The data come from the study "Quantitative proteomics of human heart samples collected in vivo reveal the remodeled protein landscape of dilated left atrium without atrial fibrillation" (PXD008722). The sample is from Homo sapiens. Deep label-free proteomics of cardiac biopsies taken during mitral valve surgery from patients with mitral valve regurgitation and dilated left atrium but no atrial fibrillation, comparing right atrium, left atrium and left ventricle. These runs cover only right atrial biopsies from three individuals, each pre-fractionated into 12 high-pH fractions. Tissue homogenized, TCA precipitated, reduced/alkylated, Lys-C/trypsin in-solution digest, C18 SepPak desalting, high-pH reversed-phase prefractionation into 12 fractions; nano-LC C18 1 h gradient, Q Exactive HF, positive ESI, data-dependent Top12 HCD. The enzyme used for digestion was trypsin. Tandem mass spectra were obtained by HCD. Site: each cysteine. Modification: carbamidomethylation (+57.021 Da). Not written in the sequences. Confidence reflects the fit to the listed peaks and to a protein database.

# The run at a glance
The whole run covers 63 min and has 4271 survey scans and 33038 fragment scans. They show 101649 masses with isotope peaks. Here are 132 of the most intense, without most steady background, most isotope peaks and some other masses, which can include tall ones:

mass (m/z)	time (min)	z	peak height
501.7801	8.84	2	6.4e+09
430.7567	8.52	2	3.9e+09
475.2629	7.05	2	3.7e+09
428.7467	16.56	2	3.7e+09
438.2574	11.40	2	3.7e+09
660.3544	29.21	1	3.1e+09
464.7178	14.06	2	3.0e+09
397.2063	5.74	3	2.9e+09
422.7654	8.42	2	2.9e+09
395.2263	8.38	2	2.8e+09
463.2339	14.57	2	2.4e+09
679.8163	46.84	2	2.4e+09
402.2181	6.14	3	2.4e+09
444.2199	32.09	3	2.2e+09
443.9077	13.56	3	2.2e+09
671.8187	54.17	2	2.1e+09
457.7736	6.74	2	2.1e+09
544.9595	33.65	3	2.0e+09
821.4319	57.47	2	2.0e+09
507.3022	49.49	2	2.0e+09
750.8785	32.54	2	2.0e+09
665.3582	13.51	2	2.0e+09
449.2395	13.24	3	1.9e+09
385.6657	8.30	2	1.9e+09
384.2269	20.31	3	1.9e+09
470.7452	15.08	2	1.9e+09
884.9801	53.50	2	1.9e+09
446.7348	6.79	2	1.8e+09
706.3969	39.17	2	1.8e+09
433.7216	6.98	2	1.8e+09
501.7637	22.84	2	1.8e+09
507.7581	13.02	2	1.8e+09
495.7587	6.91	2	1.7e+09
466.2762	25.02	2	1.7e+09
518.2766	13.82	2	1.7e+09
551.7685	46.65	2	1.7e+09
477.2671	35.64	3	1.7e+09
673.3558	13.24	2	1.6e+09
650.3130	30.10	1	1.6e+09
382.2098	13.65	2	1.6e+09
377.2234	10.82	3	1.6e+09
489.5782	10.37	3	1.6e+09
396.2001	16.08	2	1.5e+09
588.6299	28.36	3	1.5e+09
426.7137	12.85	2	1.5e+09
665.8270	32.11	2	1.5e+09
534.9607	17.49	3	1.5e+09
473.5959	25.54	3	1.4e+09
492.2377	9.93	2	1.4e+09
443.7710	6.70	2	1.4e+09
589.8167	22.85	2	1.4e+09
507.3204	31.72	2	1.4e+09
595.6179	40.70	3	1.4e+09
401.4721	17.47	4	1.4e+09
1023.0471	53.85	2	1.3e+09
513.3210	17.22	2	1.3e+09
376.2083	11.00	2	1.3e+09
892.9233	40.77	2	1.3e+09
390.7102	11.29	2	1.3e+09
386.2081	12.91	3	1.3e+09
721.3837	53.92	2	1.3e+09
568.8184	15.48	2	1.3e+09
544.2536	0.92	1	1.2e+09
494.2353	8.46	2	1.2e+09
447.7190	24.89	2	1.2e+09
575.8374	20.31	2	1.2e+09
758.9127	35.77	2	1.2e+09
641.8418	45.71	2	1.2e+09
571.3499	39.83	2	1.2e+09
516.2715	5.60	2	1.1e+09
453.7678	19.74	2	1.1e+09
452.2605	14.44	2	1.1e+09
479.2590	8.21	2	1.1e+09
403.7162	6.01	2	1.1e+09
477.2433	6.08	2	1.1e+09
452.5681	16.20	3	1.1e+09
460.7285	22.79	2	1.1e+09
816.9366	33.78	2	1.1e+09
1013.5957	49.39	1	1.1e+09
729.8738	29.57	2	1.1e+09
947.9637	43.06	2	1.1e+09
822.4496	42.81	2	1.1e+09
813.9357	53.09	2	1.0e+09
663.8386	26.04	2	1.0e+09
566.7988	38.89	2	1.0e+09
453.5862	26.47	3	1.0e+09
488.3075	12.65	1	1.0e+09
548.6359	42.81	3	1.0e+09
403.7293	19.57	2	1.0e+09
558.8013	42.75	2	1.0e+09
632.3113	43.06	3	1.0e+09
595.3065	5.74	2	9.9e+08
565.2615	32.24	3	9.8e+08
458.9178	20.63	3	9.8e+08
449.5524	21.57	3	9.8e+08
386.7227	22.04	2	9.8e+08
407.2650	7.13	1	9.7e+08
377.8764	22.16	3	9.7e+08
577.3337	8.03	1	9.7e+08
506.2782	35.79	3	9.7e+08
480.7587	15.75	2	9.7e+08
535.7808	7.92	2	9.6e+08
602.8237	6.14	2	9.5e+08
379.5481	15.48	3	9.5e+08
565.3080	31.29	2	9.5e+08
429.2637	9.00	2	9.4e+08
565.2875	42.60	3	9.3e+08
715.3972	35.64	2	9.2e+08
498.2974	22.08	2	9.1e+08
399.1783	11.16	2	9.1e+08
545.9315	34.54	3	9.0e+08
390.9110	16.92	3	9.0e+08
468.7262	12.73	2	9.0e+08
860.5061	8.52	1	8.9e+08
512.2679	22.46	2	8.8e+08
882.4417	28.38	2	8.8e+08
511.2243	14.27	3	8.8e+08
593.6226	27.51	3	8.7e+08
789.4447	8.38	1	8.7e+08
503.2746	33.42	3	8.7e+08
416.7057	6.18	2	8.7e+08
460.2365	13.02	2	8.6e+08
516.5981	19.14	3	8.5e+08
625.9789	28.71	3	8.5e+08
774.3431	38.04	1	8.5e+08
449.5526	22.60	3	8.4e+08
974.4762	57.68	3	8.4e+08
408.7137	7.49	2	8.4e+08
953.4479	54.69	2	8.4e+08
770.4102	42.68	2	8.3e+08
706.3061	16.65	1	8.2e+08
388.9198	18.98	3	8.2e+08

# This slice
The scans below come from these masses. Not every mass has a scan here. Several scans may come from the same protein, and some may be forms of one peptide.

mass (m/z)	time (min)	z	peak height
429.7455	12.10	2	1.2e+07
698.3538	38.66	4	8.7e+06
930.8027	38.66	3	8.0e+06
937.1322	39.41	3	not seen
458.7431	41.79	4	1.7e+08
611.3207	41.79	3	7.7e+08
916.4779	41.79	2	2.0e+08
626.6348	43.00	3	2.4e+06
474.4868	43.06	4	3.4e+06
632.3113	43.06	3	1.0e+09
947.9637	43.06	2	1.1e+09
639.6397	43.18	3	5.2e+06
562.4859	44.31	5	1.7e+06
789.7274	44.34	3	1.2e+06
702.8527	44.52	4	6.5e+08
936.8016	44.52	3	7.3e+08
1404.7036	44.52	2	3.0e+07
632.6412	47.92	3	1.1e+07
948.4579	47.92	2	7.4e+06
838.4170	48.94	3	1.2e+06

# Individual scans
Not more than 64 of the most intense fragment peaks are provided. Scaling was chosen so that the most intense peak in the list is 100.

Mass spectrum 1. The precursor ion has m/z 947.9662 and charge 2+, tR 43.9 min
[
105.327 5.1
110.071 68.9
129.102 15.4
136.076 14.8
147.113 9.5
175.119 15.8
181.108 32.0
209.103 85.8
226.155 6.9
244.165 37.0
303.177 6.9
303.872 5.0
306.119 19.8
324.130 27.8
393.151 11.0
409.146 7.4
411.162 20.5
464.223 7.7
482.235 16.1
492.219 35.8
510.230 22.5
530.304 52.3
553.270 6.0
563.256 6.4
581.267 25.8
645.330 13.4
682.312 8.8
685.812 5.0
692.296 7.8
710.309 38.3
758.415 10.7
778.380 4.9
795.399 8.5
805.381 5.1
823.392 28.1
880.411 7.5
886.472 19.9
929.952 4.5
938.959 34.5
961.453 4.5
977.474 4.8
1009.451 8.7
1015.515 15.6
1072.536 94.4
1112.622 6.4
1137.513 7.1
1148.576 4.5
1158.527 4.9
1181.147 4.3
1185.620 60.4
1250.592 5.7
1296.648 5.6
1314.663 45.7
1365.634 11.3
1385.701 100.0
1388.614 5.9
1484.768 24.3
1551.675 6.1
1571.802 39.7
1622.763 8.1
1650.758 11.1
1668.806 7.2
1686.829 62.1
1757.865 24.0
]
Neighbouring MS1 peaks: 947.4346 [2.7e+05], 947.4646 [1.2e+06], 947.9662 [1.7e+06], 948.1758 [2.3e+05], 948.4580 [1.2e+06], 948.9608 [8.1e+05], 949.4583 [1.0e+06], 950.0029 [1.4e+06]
Candidate peptides:
* HADSVAELGEQIDNLQR [secure, 99%]
Fragment matches: 110.071 [immonium H], 175.119 [y1], 181.108 [a2], 209.103 [b2], 303.177 [y2], 306.119 [b3-H2O], 324.130 [b3], 393.151 [b4-H2O], 411.162 [b4], 482.235 [a5], 492.219 [b5-H2O], 510.230 [b5], 530.304 [y4], 553.270 [a6], 563.256 [b6-H2O], 581.267 [b6], 645.330 [y5], 682.312 [a7], 692.296 [b7-H2O], 710.309 [b7], 758.415 [y6], 795.399 [a8], 805.381 [b8-H2O], 823.392 [b8], 880.411 [b9], 886.472 [y7], 938.959 [precursor-H2O²⁺], 1009.451 [b10], 1015.515 [y8], 1072.536 [y9], 1137.513 [b11], 1185.620 [y10], 1250.592 [b12], 1296.648 [y11-H2O], 1314.663 [y11], 1365.634 [b13], 1385.701 [y12], 1484.768 [y13], 1571.802 [y14], 1668.806 [y15-H2O], 1686.829 [y15], 1757.865 [y16]

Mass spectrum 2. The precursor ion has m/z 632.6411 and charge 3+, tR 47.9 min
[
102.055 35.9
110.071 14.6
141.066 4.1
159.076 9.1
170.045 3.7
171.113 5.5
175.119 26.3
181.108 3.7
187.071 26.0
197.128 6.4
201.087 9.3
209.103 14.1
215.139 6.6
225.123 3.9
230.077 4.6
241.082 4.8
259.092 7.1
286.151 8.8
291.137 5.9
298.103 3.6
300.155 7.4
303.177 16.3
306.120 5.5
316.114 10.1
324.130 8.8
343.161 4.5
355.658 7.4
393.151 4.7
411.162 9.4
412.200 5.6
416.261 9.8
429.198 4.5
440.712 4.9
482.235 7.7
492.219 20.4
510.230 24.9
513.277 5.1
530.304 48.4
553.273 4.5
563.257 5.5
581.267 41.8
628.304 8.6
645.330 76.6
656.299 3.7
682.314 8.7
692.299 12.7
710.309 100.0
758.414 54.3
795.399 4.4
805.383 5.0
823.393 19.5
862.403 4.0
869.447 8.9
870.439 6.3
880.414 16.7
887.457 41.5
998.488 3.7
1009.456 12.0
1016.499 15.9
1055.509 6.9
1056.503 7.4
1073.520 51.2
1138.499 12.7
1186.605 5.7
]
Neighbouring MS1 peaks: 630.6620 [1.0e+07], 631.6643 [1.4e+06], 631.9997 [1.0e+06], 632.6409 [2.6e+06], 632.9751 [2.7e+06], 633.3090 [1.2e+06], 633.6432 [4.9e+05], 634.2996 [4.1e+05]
Relative to scan 1, the neutral mass is about 0.98 Da heavier. Shared peaks include scan 1's b8, b9, b10, y1, y2, y4, y5 and y6. Moved by the same mass: scan 1's b11 to 1138.499, y7 to 887.457, y8 to 1016.499, y9 to 1073.520, y10 to 1186.605.
Candidate peptides:
* HADSVAELGEQ(deam)IDNLQR [secure, 99%]
Fragment matches: 102.055 [immonium E], 110.071 [immonium H], 159.076 [int. AD-CO], 171.113 [int. VA], 175.119 [y1], 181.108 [a2], 187.071 [int. AD], 201.087 [int. AE], 209.103 [b2], 230.077 [int. DN], 241.082 [int. EQ(deam)-H2O], 259.092 [int. EQ(deam)], 286.151 [y2-NH3], 291.137 [b6²⁺], 298.103 [int. GEQ(deam)-H2O], 300.155 [int. VAE], 303.177 [y2], 306.120 [b3-H2O], 316.114 [int. GEQ(deam)], 324.130 [b3], 343.161 [int. IDN], 355.658 [b7²⁺], 393.151 [b4-H2O], 411.162 [b4], 412.200 [b8²⁺], 416.261 [y3], 429.198 [int. ELGE], 440.712 [b9²⁺], 482.235 [a5], 492.219 [b5-H2O], 510.230 [b5], 513.277 [y4-NH3], 530.304 [y4], 553.273 [a6], 563.257 [b6-H2O], 581.267 [b6], 628.304 [y5-NH3], 645.330 [y5], 682.314 [a7], 692.299 [b7-H2O], 710.309 [b7], 758.414 [y6], 795.399 [a8], 805.383 [b8-H2O], 823.393 [b8], 862.403 [b9-H2O], 869.447 [y7-H2O], 870.439 [y7-NH3], 880.414 [b9], 887.457 [y7], 998.488 [y8-H2O], 1009.456 [b10], 1016.499 [y8], 1055.509 [y9-H2O], 1056.503 [y9-NH3], 1073.520 [y9], 1138.499 [b11], 1186.605 [y10]

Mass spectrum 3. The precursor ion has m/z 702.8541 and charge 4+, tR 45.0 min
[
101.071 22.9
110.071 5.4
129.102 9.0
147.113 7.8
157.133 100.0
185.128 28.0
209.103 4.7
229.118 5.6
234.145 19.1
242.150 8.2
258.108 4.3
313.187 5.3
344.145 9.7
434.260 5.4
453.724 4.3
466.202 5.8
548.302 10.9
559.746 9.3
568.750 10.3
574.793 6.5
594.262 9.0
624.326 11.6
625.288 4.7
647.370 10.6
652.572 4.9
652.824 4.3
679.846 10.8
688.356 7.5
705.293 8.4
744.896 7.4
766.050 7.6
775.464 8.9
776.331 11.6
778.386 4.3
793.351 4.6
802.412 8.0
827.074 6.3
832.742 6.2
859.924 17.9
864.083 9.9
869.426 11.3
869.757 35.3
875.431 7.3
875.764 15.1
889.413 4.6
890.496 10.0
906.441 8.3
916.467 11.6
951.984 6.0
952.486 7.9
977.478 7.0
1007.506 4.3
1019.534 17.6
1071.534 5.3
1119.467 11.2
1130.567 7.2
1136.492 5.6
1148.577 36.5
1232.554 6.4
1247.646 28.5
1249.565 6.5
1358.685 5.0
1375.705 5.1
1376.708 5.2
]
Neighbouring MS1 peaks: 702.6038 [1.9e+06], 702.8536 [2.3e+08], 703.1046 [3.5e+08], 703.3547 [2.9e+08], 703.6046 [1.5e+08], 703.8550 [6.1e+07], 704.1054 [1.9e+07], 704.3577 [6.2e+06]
Candidate peptides:
* ALQEAHQQALDDLQVEEDKVNSLSK [secure, 99%]
Fragment matches: 101.071 [immonium Q], 110.071 [immonium H], 129.102 [y1-H2O], 147.113 [y1], 157.133 [a2], 185.128 [b2], 209.103 [int. AH], 229.118 [int. LD], 234.145 [y2], 242.150 [int. LQ], 258.108 [int. QE], 313.187 [b3], 344.145 [int. LDD], 434.260 [y4], 453.724 [b8²⁺], 466.202 [int. QEAH], 548.302 [y5], 574.793 [y10²⁺], 624.326 [y11²⁺], 647.370 [y6], 679.846 [y12-NH3²⁺], 688.356 [y12²⁺], 744.896 [y13²⁺], 766.050 [y20³⁺], 775.464 [y7], 778.386 [b7], 802.412 [y14²⁺], 832.742 [y22³⁺], 859.924 [y15²⁺], 875.431 [y23³⁺], 875.764 [y23³⁺ 13C], 889.413 [b8-NH3], 890.496 [y8], 906.441 [b8], 916.467 [y16²⁺], 951.984 [y17²⁺], 952.486 [y17²⁺ 13C], 977.478 [b9], 1007.506 [y18-NH3²⁺], 1019.534 [y9], 1071.534 [y19-NH3²⁺], 1130.567 [y10-H2O], 1148.577 [y10], 1247.646 [y11], 1358.685 [y12-NH3], 1375.705 [y12], 1376.708 [y12 13C]

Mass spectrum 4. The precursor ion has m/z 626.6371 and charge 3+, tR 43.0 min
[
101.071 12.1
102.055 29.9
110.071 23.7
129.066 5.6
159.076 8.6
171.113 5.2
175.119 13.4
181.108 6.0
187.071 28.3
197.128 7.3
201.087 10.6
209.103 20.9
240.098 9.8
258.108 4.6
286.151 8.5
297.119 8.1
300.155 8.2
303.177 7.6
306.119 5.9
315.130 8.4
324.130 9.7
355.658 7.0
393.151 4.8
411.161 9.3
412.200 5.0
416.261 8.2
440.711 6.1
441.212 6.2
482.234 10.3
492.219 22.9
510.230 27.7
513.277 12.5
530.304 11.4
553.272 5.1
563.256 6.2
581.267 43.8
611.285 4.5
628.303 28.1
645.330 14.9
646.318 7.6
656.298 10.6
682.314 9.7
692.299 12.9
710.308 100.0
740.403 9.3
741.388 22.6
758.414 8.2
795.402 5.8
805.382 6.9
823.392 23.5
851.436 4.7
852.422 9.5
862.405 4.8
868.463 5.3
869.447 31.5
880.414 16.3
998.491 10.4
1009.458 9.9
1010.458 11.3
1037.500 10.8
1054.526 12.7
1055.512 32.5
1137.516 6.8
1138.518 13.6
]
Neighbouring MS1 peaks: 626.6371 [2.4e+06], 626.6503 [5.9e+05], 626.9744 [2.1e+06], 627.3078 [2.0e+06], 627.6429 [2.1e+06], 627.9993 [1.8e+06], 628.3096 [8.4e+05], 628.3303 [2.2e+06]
Candidate peptides: no reliable match

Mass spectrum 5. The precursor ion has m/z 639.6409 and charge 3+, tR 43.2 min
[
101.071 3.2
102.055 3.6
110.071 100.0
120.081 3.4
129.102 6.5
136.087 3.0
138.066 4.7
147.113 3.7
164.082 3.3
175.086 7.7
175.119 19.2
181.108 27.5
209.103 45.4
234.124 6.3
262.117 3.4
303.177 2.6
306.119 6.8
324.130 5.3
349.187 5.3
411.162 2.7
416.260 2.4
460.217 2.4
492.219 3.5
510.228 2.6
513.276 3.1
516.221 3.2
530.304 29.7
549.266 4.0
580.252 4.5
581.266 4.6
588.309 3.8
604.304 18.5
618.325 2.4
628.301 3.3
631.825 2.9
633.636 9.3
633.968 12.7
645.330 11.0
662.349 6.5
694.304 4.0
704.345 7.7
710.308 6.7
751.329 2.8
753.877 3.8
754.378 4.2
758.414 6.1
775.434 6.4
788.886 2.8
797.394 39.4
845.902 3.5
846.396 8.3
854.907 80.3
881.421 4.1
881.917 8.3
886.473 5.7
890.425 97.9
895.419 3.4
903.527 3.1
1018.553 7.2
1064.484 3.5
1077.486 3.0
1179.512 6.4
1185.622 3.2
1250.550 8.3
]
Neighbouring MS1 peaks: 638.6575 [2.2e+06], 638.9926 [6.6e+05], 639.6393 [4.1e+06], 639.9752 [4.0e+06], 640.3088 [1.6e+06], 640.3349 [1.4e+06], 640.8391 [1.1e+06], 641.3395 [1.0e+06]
Compared with scan 1, the neutral mass is about 21.98 Da heavier. Recurring here: scan 1's b6, y1, y2, y4, y5, y6, y7 and y10.
Candidate peptides:
* HADSVAELGEQIDNLQR, carrying a sodium ion in place of a proton (+21.982 Da) at an undetermined site [probable, 90%]
Fragment matches: 101.071 [immonium Q], 102.055 [immonium E], 110.071 [immonium H], 175.119 [y1], 181.108 [a2], 209.103 [b2], 303.177 [y2], 306.119 [b3-H2O], 324.130 [b3], 411.162 [b4], 416.260 [y3], 492.219 [b5-H2O], 510.228 [b5], 513.276 [y4-NH3], 516.221 [b10²⁺], 530.304 [y4], 580.252 [b11²⁺], 581.266 [b6], 628.301 [y5-NH3], 633.636 [precursor-H2O³⁺], 633.968 [precursor-NH3³⁺], 645.330 [y5], 694.304 [b13²⁺], 704.345 [y12²⁺], 751.329 [b14²⁺], 753.877 [y13²⁺], 754.378 [y13²⁺ 13C], 758.414 [y6], 788.886 [y14-NH3²⁺], 797.394 [y14²⁺], 845.902 [y15-H2O²⁺], 846.396 [y15-NH3²⁺], 854.907 [y15²⁺], 881.421 [y16-H2O²⁺], 881.917 [y16-NH3²⁺], 886.473 [y7], 890.425 [y16²⁺], 1185.622 [y10]

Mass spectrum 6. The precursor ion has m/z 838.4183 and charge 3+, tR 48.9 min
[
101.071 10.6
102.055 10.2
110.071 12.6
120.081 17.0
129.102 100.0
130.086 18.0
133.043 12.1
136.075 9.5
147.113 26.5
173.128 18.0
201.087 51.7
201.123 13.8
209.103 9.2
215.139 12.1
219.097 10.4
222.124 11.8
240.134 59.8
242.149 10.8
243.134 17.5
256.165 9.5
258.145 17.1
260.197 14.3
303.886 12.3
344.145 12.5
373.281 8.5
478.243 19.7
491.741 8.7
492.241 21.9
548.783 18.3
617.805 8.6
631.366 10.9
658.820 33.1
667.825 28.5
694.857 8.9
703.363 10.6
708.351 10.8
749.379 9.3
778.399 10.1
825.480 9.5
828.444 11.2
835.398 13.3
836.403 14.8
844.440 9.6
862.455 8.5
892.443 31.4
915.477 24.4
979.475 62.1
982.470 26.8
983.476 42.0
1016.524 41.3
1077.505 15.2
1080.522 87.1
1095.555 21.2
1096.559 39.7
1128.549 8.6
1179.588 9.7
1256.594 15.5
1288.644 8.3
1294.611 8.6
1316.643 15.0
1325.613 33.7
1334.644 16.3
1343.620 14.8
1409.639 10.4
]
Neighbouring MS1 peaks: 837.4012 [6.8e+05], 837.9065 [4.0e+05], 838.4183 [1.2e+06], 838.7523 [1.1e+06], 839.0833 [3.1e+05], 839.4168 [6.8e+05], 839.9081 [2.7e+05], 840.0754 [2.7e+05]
Candidate peptides:
* EKSEFKLELDDVTSNM(ox)EQ(deam)IIK [probable, 95%]
Fragment matches: 102.055 [a1], 120.081 [immonium F], 129.102 [y1-H2O], 130.086 [y1-NH3], 147.113 [y1], 173.128 [int. VT-CO], 201.123 [int. VT], 215.139 [int. LE-CO], 240.134 [b2-H2O], 243.134 [int. LE], 258.145 [b2], 260.197 [y2], 344.145 [int. LDD], 373.281 [y3], 492.241 [int. KSEF], 631.366 [y5], 658.820 [b11-H2O²⁺], 667.825 [b11²⁺], 708.351 [b12-H2O²⁺], 749.379 [b6], 778.399 [y6], 828.444 [y7-CH4SO], 892.443 [y7], 915.477 [y8-CH4SO], 979.475 [y8], 1016.524 [y9-CH4SO], 1080.522 [y9], 1128.549 [y19²⁺], 1179.588 [y10], 1294.611 [y11], 1316.643 [b11-H2O], 1334.644 [b11], 1409.639 [y12]

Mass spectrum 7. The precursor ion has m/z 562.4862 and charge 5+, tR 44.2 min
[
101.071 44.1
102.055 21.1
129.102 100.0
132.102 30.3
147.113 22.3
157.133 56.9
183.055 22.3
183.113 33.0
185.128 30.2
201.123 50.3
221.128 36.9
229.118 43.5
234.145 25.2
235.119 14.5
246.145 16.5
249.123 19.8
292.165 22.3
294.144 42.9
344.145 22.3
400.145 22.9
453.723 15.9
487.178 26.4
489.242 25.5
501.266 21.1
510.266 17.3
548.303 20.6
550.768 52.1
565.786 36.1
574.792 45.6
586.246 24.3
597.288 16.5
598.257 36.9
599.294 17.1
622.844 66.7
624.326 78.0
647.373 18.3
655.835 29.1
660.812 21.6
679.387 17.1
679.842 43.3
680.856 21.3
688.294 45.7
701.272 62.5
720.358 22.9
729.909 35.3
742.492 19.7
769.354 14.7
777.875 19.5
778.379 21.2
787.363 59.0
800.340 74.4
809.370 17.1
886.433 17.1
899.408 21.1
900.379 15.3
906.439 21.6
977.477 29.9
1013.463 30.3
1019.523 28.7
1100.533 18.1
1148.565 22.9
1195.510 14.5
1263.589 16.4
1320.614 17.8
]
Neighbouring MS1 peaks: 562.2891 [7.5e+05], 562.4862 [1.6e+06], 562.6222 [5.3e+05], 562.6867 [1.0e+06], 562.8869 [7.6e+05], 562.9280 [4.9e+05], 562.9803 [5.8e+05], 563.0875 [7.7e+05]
Same neutral mass as scan 3, in a different charge state. Recurring here: scan 3's y1, y2, y5, y6, y9, y10, y10²⁺ and y11²⁺.
Candidate peptides:
* ALQEAHQQALDDLQVEEDKVNSLSK [secure, 99%]
Fragment matches: 101.071 [immonium Q], 102.055 [immonium E], 129.102 [y1-H2O], 147.113 [y1], 157.133 [a2], 185.128 [b2], 234.145 [y2], 344.145 [int. LDD], 453.723 [b8²⁺], 489.242 [b9²⁺], 501.266 [y9-H2O²⁺], 510.266 [y9²⁺], 548.303 [y5], 565.786 [y10-H2O²⁺], 574.792 [y10²⁺], 624.326 [y11²⁺], 647.373 [y6], 660.812 [b12²⁺], 679.842 [y12-NH3²⁺], 720.358 [y19³⁺], 778.379 [b7], 886.433 [b16-H2O²⁺], 906.439 [b8], 977.477 [b9], 1019.523 [y9], 1148.565 [y10], 1320.614 [b12]

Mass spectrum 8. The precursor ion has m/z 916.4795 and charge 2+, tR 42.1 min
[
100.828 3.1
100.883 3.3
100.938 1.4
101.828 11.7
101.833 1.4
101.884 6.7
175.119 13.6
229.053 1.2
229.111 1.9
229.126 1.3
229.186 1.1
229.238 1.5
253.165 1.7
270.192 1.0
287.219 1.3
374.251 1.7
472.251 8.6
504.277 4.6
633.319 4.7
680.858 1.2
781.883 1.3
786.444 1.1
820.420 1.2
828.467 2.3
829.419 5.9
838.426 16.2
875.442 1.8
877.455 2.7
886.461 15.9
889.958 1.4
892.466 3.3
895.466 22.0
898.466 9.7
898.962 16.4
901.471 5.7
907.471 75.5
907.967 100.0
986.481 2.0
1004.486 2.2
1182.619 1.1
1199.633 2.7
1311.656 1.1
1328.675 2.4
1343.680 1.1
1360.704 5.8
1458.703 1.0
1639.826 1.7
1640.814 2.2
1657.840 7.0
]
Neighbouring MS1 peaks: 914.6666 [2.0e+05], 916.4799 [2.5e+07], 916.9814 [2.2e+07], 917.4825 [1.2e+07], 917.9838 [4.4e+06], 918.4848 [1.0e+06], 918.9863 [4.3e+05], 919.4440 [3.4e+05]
Candidate peptides:
* LRSDLSRELEEISER [secure, 99%]
Fragment matches: 175.119 [y1], 253.165 [b2-NH3], 270.192 [b2], 472.251 [b4], 504.277 [y4], 633.319 [y5], 680.858 [y11²⁺], 781.883 [y13²⁺], 820.420 [b14-H2O²⁺], 828.467 [b7], 829.419 [b14²⁺], 875.442 [y7], 907.471 [precursor-H2O²⁺], 907.967 [precursor-NH3²⁺], 986.481 [y8-H2O], 1004.486 [y8], 1182.619 [b10-NH3], 1199.633 [b10], 1311.656 [b11-NH3], 1328.675 [b11], 1343.680 [y11-NH3], 1360.704 [y11], 1458.703 [y12-NH3], 1639.826 [b14-H2O], 1640.814 [b14-NH3], 1657.840 [b14]

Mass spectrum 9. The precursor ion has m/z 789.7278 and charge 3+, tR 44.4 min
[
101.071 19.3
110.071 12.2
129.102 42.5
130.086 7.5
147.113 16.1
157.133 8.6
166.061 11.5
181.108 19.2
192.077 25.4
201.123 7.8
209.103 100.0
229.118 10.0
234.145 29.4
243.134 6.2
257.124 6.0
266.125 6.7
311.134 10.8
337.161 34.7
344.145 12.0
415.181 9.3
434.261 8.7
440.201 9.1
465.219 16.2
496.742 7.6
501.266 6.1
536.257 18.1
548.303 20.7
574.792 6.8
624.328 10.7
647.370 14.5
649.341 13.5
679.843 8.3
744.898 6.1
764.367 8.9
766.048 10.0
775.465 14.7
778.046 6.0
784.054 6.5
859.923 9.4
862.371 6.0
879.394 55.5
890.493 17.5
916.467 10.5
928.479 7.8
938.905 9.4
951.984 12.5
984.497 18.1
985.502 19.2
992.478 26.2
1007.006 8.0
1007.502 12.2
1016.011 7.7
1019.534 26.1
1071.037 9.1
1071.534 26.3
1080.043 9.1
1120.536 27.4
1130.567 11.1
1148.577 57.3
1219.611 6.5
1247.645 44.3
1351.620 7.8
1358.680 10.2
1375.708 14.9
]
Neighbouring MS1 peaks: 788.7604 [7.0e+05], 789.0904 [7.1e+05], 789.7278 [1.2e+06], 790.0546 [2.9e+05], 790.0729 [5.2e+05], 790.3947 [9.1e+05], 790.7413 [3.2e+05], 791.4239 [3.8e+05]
Compared with scan 3, this peptide measures about 441.23 Da lighter. The peaks in common include that scan's y11, y11²⁺, y12, y13²⁺, y15²⁺, y16²⁺, y17²⁺ and y20³⁺. Moved by the same mass: that scan's b7 to 337.161 (b3 here), b8 to 465.219 (b4 here), b9 to 536.257 (b5 here).
Candidate peptides:
* AHQQALDDLQVEEDKVNSLSK [secure, 99%]
Fragment matches: 101.071 [immonium Q], 110.071 [immonium H], 129.102 [y1-H2O], 130.086 [y1-NH3], 147.113 [y1], 181.108 [a2], 201.123 [int. SL], 209.103 [b2], 229.118 [int. LD], 234.145 [y2], 257.124 [int. QQ], 266.125 [int. HQ], 337.161 [b3], 344.145 [int. LDD], 415.181 [int. ALDD], 434.261 [y4], 440.201 [b8²⁺], 465.219 [b4], 496.742 [b9²⁺], 501.266 [y9-H2O²⁺], 536.257 [b5], 548.303 [y5], 574.792 [y10²⁺], 624.328 [y11²⁺], 647.370 [y6], 649.341 [b6], 679.843 [y12-NH3²⁺], 744.898 [y13²⁺], 764.367 [b7], 766.048 [y20³⁺], 775.465 [y7], 784.054 [precursor-NH3³⁺], 859.923 [y15²⁺], 862.371 [b8-NH3], 879.394 [b8], 890.493 [y8], 916.467 [y16²⁺], 951.984 [y17²⁺], 992.478 [b9], 1007.006 [y18-H2O²⁺], 1007.502 [y18-NH3²⁺], 1016.011 [y18²⁺], 1019.534 [y9], 1071.037 [y19-H2O²⁺], 1071.534 [y19-NH3²⁺], 1080.043 [y19²⁺], 1120.536 [b10], 1130.567 [y10-H2O], 1148.577 [y10], 1219.611 [b11], 1247.645 [y11], 1358.680 [y12-NH3], 1375.708 [y12]

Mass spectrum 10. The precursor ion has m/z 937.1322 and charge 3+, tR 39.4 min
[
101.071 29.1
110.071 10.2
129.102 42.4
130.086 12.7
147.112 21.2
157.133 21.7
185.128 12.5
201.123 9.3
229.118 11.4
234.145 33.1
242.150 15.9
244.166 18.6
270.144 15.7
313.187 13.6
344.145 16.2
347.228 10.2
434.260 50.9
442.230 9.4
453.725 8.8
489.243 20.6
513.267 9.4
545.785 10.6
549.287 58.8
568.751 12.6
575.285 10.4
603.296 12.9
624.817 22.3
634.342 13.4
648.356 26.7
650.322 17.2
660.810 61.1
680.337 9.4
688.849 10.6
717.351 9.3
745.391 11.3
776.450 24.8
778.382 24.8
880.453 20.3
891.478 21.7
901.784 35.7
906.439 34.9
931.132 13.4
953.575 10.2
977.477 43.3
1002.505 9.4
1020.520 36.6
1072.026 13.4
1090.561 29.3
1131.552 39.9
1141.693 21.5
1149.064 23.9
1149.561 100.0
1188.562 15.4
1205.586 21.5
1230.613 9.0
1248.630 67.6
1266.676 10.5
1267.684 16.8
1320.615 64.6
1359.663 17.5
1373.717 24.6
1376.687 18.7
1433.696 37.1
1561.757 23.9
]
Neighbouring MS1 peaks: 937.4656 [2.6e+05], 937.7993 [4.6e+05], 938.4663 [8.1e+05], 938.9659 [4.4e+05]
Compared with scan 7, the neutral mass is about 0.98 Da heavier. The peaks in common include scan 7's b8, b8²⁺, b9, b9²⁺, b12, b12²⁺, y1 and y2. Moved by the same mass, divided by the ion's charge: scan 7's y5 to 549.287, y6 to 648.356, y9 to 1020.520, y10 to 1149.561, y10²⁺ to 575.285.
Candidate peptides:
* ALQEAHQQALDDLQVEEDKVN(deam)SLSK [secure, 99%]
Fragment matches: 101.071 [immonium Q], 110.071 [immonium H], 129.102 [y1-H2O], 130.086 [y1-NH3], 147.112 [y1], 157.133 [a2], 185.128 [b2], 201.123 [int. SL], 229.118 [int. LD], 234.145 [y2], 242.150 [int. LQ], 313.187 [b3], 344.145 [int. LDD], 347.228 [y3], 434.260 [y4], 442.230 [b4], 453.725 [b8²⁺], 489.243 [b9²⁺], 513.267 [b5], 545.785 [b10²⁺], 549.287 [y5], 575.285 [y10²⁺], 603.296 [b11²⁺], 624.817 [y11²⁺], 648.356 [y6], 650.322 [b6], 660.810 [b12²⁺], 680.337 [y12-NH3²⁺], 688.849 [y12²⁺], 717.351 [b13²⁺], 745.391 [y13²⁺], 776.450 [y7], 778.382 [b7], 891.478 [y8], 906.439 [b8], 931.132 [precursor-H2O³⁺], 977.477 [b9], 1002.505 [y9-H2O], 1020.520 [y9], 1072.026 [y19-NH3²⁺], 1090.561 [b10], 1131.552 [y10-H2O], 1149.064 [y20²⁺], 1149.561 [y10], 1188.562 [b21²⁺], 1205.586 [b11], 1230.613 [y11-H2O], 1248.630 [y11], 1320.615 [b12], 1359.663 [y12-NH3], 1376.687 [y12], 1433.696 [b13], 1561.757 [b14]

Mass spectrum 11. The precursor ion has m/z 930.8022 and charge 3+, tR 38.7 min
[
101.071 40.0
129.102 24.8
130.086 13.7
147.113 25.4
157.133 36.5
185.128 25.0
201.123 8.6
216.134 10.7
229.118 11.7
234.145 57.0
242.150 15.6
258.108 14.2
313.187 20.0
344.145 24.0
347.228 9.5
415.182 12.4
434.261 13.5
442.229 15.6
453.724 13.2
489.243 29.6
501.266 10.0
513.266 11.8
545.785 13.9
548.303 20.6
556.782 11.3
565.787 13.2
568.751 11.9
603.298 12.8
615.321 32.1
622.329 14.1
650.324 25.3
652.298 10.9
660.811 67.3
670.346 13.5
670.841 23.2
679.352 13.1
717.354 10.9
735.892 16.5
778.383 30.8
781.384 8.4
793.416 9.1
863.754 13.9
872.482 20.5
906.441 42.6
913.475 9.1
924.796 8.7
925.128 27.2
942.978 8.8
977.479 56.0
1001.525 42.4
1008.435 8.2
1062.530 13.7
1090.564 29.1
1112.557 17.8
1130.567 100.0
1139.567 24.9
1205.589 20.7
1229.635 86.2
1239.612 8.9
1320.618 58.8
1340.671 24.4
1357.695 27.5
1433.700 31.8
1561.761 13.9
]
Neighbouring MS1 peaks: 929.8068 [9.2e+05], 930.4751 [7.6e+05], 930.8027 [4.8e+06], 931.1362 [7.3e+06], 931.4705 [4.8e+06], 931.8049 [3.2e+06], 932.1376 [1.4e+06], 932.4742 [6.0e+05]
Against scan 3, this peptide measures about 18.00 Da lighter. Shared peaks include that scan's b7, b8, b8²⁺, b9, y1, y2, y4 and y5. Moved by the same mass, divided by the ion's charge: that scan's y8 to 872.482, y9 to 1001.525, y10 to 1130.567, y10²⁺ to 565.787, y11 to 1229.635.
Candidate peptides:
* ALQEAHQQALDDLQVEED(-h2o)KVNSLSK [probable, 85%]
* none of these [outside chance, 15%]
Fragment matches: 101.071 [immonium Q], 129.102 [y1-H2O], 130.086 [y1-NH3], 147.113 [y1], 157.133 [a2], 185.128 [b2], 201.123 [int. SL], 216.134 [y2-H2O], 229.118 [int. LD], 234.145 [y2], 242.150 [int. LQ], 258.108 [int. QE], 313.187 [b3], 344.145 [int. LDD], 347.228 [y3], 415.182 [int. ALDD], 434.261 [y4], 442.229 [b4], 453.724 [b8²⁺], 489.243 [b9²⁺], 501.266 [y9²⁺], 513.266 [b5], 545.785 [b10²⁺], 548.303 [y5], 556.782 [y10-H2O²⁺], 565.787 [y10²⁺], 603.298 [b11²⁺], 615.321 [y11²⁺], 622.329 [a6], 650.324 [b6], 652.298 [b12-NH3²⁺], 660.811 [b12²⁺], 670.346 [y12-H2O²⁺], 670.841 [y12-NH3²⁺], 679.352 [y12²⁺], 717.354 [b13²⁺], 735.892 [y13²⁺], 778.383 [b7], 781.384 [b14²⁺], 872.482 [y8], 906.441 [b8], 924.796 [precursor-H2O³⁺], 925.128 [precursor-NH3³⁺], 942.978 [y17²⁺], 977.479 [b9], 1001.525 [y9], 1062.530 [y19-NH3²⁺], 1090.564 [b10], 1112.557 [y10-H2O], 1130.567 [y10], 1139.567 [y20²⁺], 1205.589 [b11], 1229.635 [y11], 1239.612 [y22²⁺], 1320.618 [b12], 1340.671 [y12-NH3], 1357.695 [y12], 1433.700 [b13], 1561.761 [b14]

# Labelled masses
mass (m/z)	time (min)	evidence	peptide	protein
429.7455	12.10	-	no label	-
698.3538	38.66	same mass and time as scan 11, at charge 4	ALQEAHQQALDDLQVEED(-h2o)KVNSLSK	MYH6
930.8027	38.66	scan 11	ALQEAHQQALDDLQVEED(-h2o)KVNSLSK	MYH6
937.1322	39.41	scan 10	ALQEAHQQALDDLQVEEDKVN(deam)SLSK	MYH6
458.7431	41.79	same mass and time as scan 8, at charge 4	LRSDLSRELEEISER	MYH6 (or a close relative)
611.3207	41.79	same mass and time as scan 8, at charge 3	LRSDLSRELEEISER	MYH6 (or a close relative)
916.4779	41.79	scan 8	LRSDLSRELEEISER	MYH6 (or a close relative)
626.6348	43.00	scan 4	no label	-
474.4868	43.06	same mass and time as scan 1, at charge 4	HADSVAELGEQIDNLQR	MYH6 (or a close relative)
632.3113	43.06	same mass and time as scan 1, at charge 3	HADSVAELGEQIDNLQR	MYH6 (or a close relative)
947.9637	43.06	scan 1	HADSVAELGEQIDNLQR	MYH6 (or a close relative)
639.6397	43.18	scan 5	HADSVAELGEQIDNLQR, carrying a sodium ion in place of a proton (+21.982 Da) at an undetermined site	MYH6 (or a close relative)
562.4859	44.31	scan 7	ALQEAHQQALDDLQVEEDKVNSLSK	MYH6
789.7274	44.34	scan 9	AHQQALDDLQVEEDKVNSLSK	MYH6
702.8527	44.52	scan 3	ALQEAHQQALDDLQVEEDKVNSLSK	MYH6
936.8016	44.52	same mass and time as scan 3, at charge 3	ALQEAHQQALDDLQVEEDKVNSLSK	MYH6
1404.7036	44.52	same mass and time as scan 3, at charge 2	ALQEAHQQALDDLQVEEDKVNSLSK	MYH6
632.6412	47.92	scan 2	HADSVAELGEQ(deam)IDNLQR	MYH6 (or a close relative)
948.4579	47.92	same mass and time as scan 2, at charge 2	HADSVAELGEQ(deam)IDNLQR	MYH6 (or a close relative)
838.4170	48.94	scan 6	EKSEFKLELDDVTSNM(ox)EQ(deam)IIK	MYH6 (or a close relative)

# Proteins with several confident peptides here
- Scans 1, 2, 3, 5, 6, 7, 8, 9, 10 and 11: 5 peptides of Myosin-6 (MYH6, P13533). These scans cover residues 1000-1024, 1137-1151, 1198-1214 and 1222-1242 of its 1939 residues. 3 of the peptides could also come from a close relative.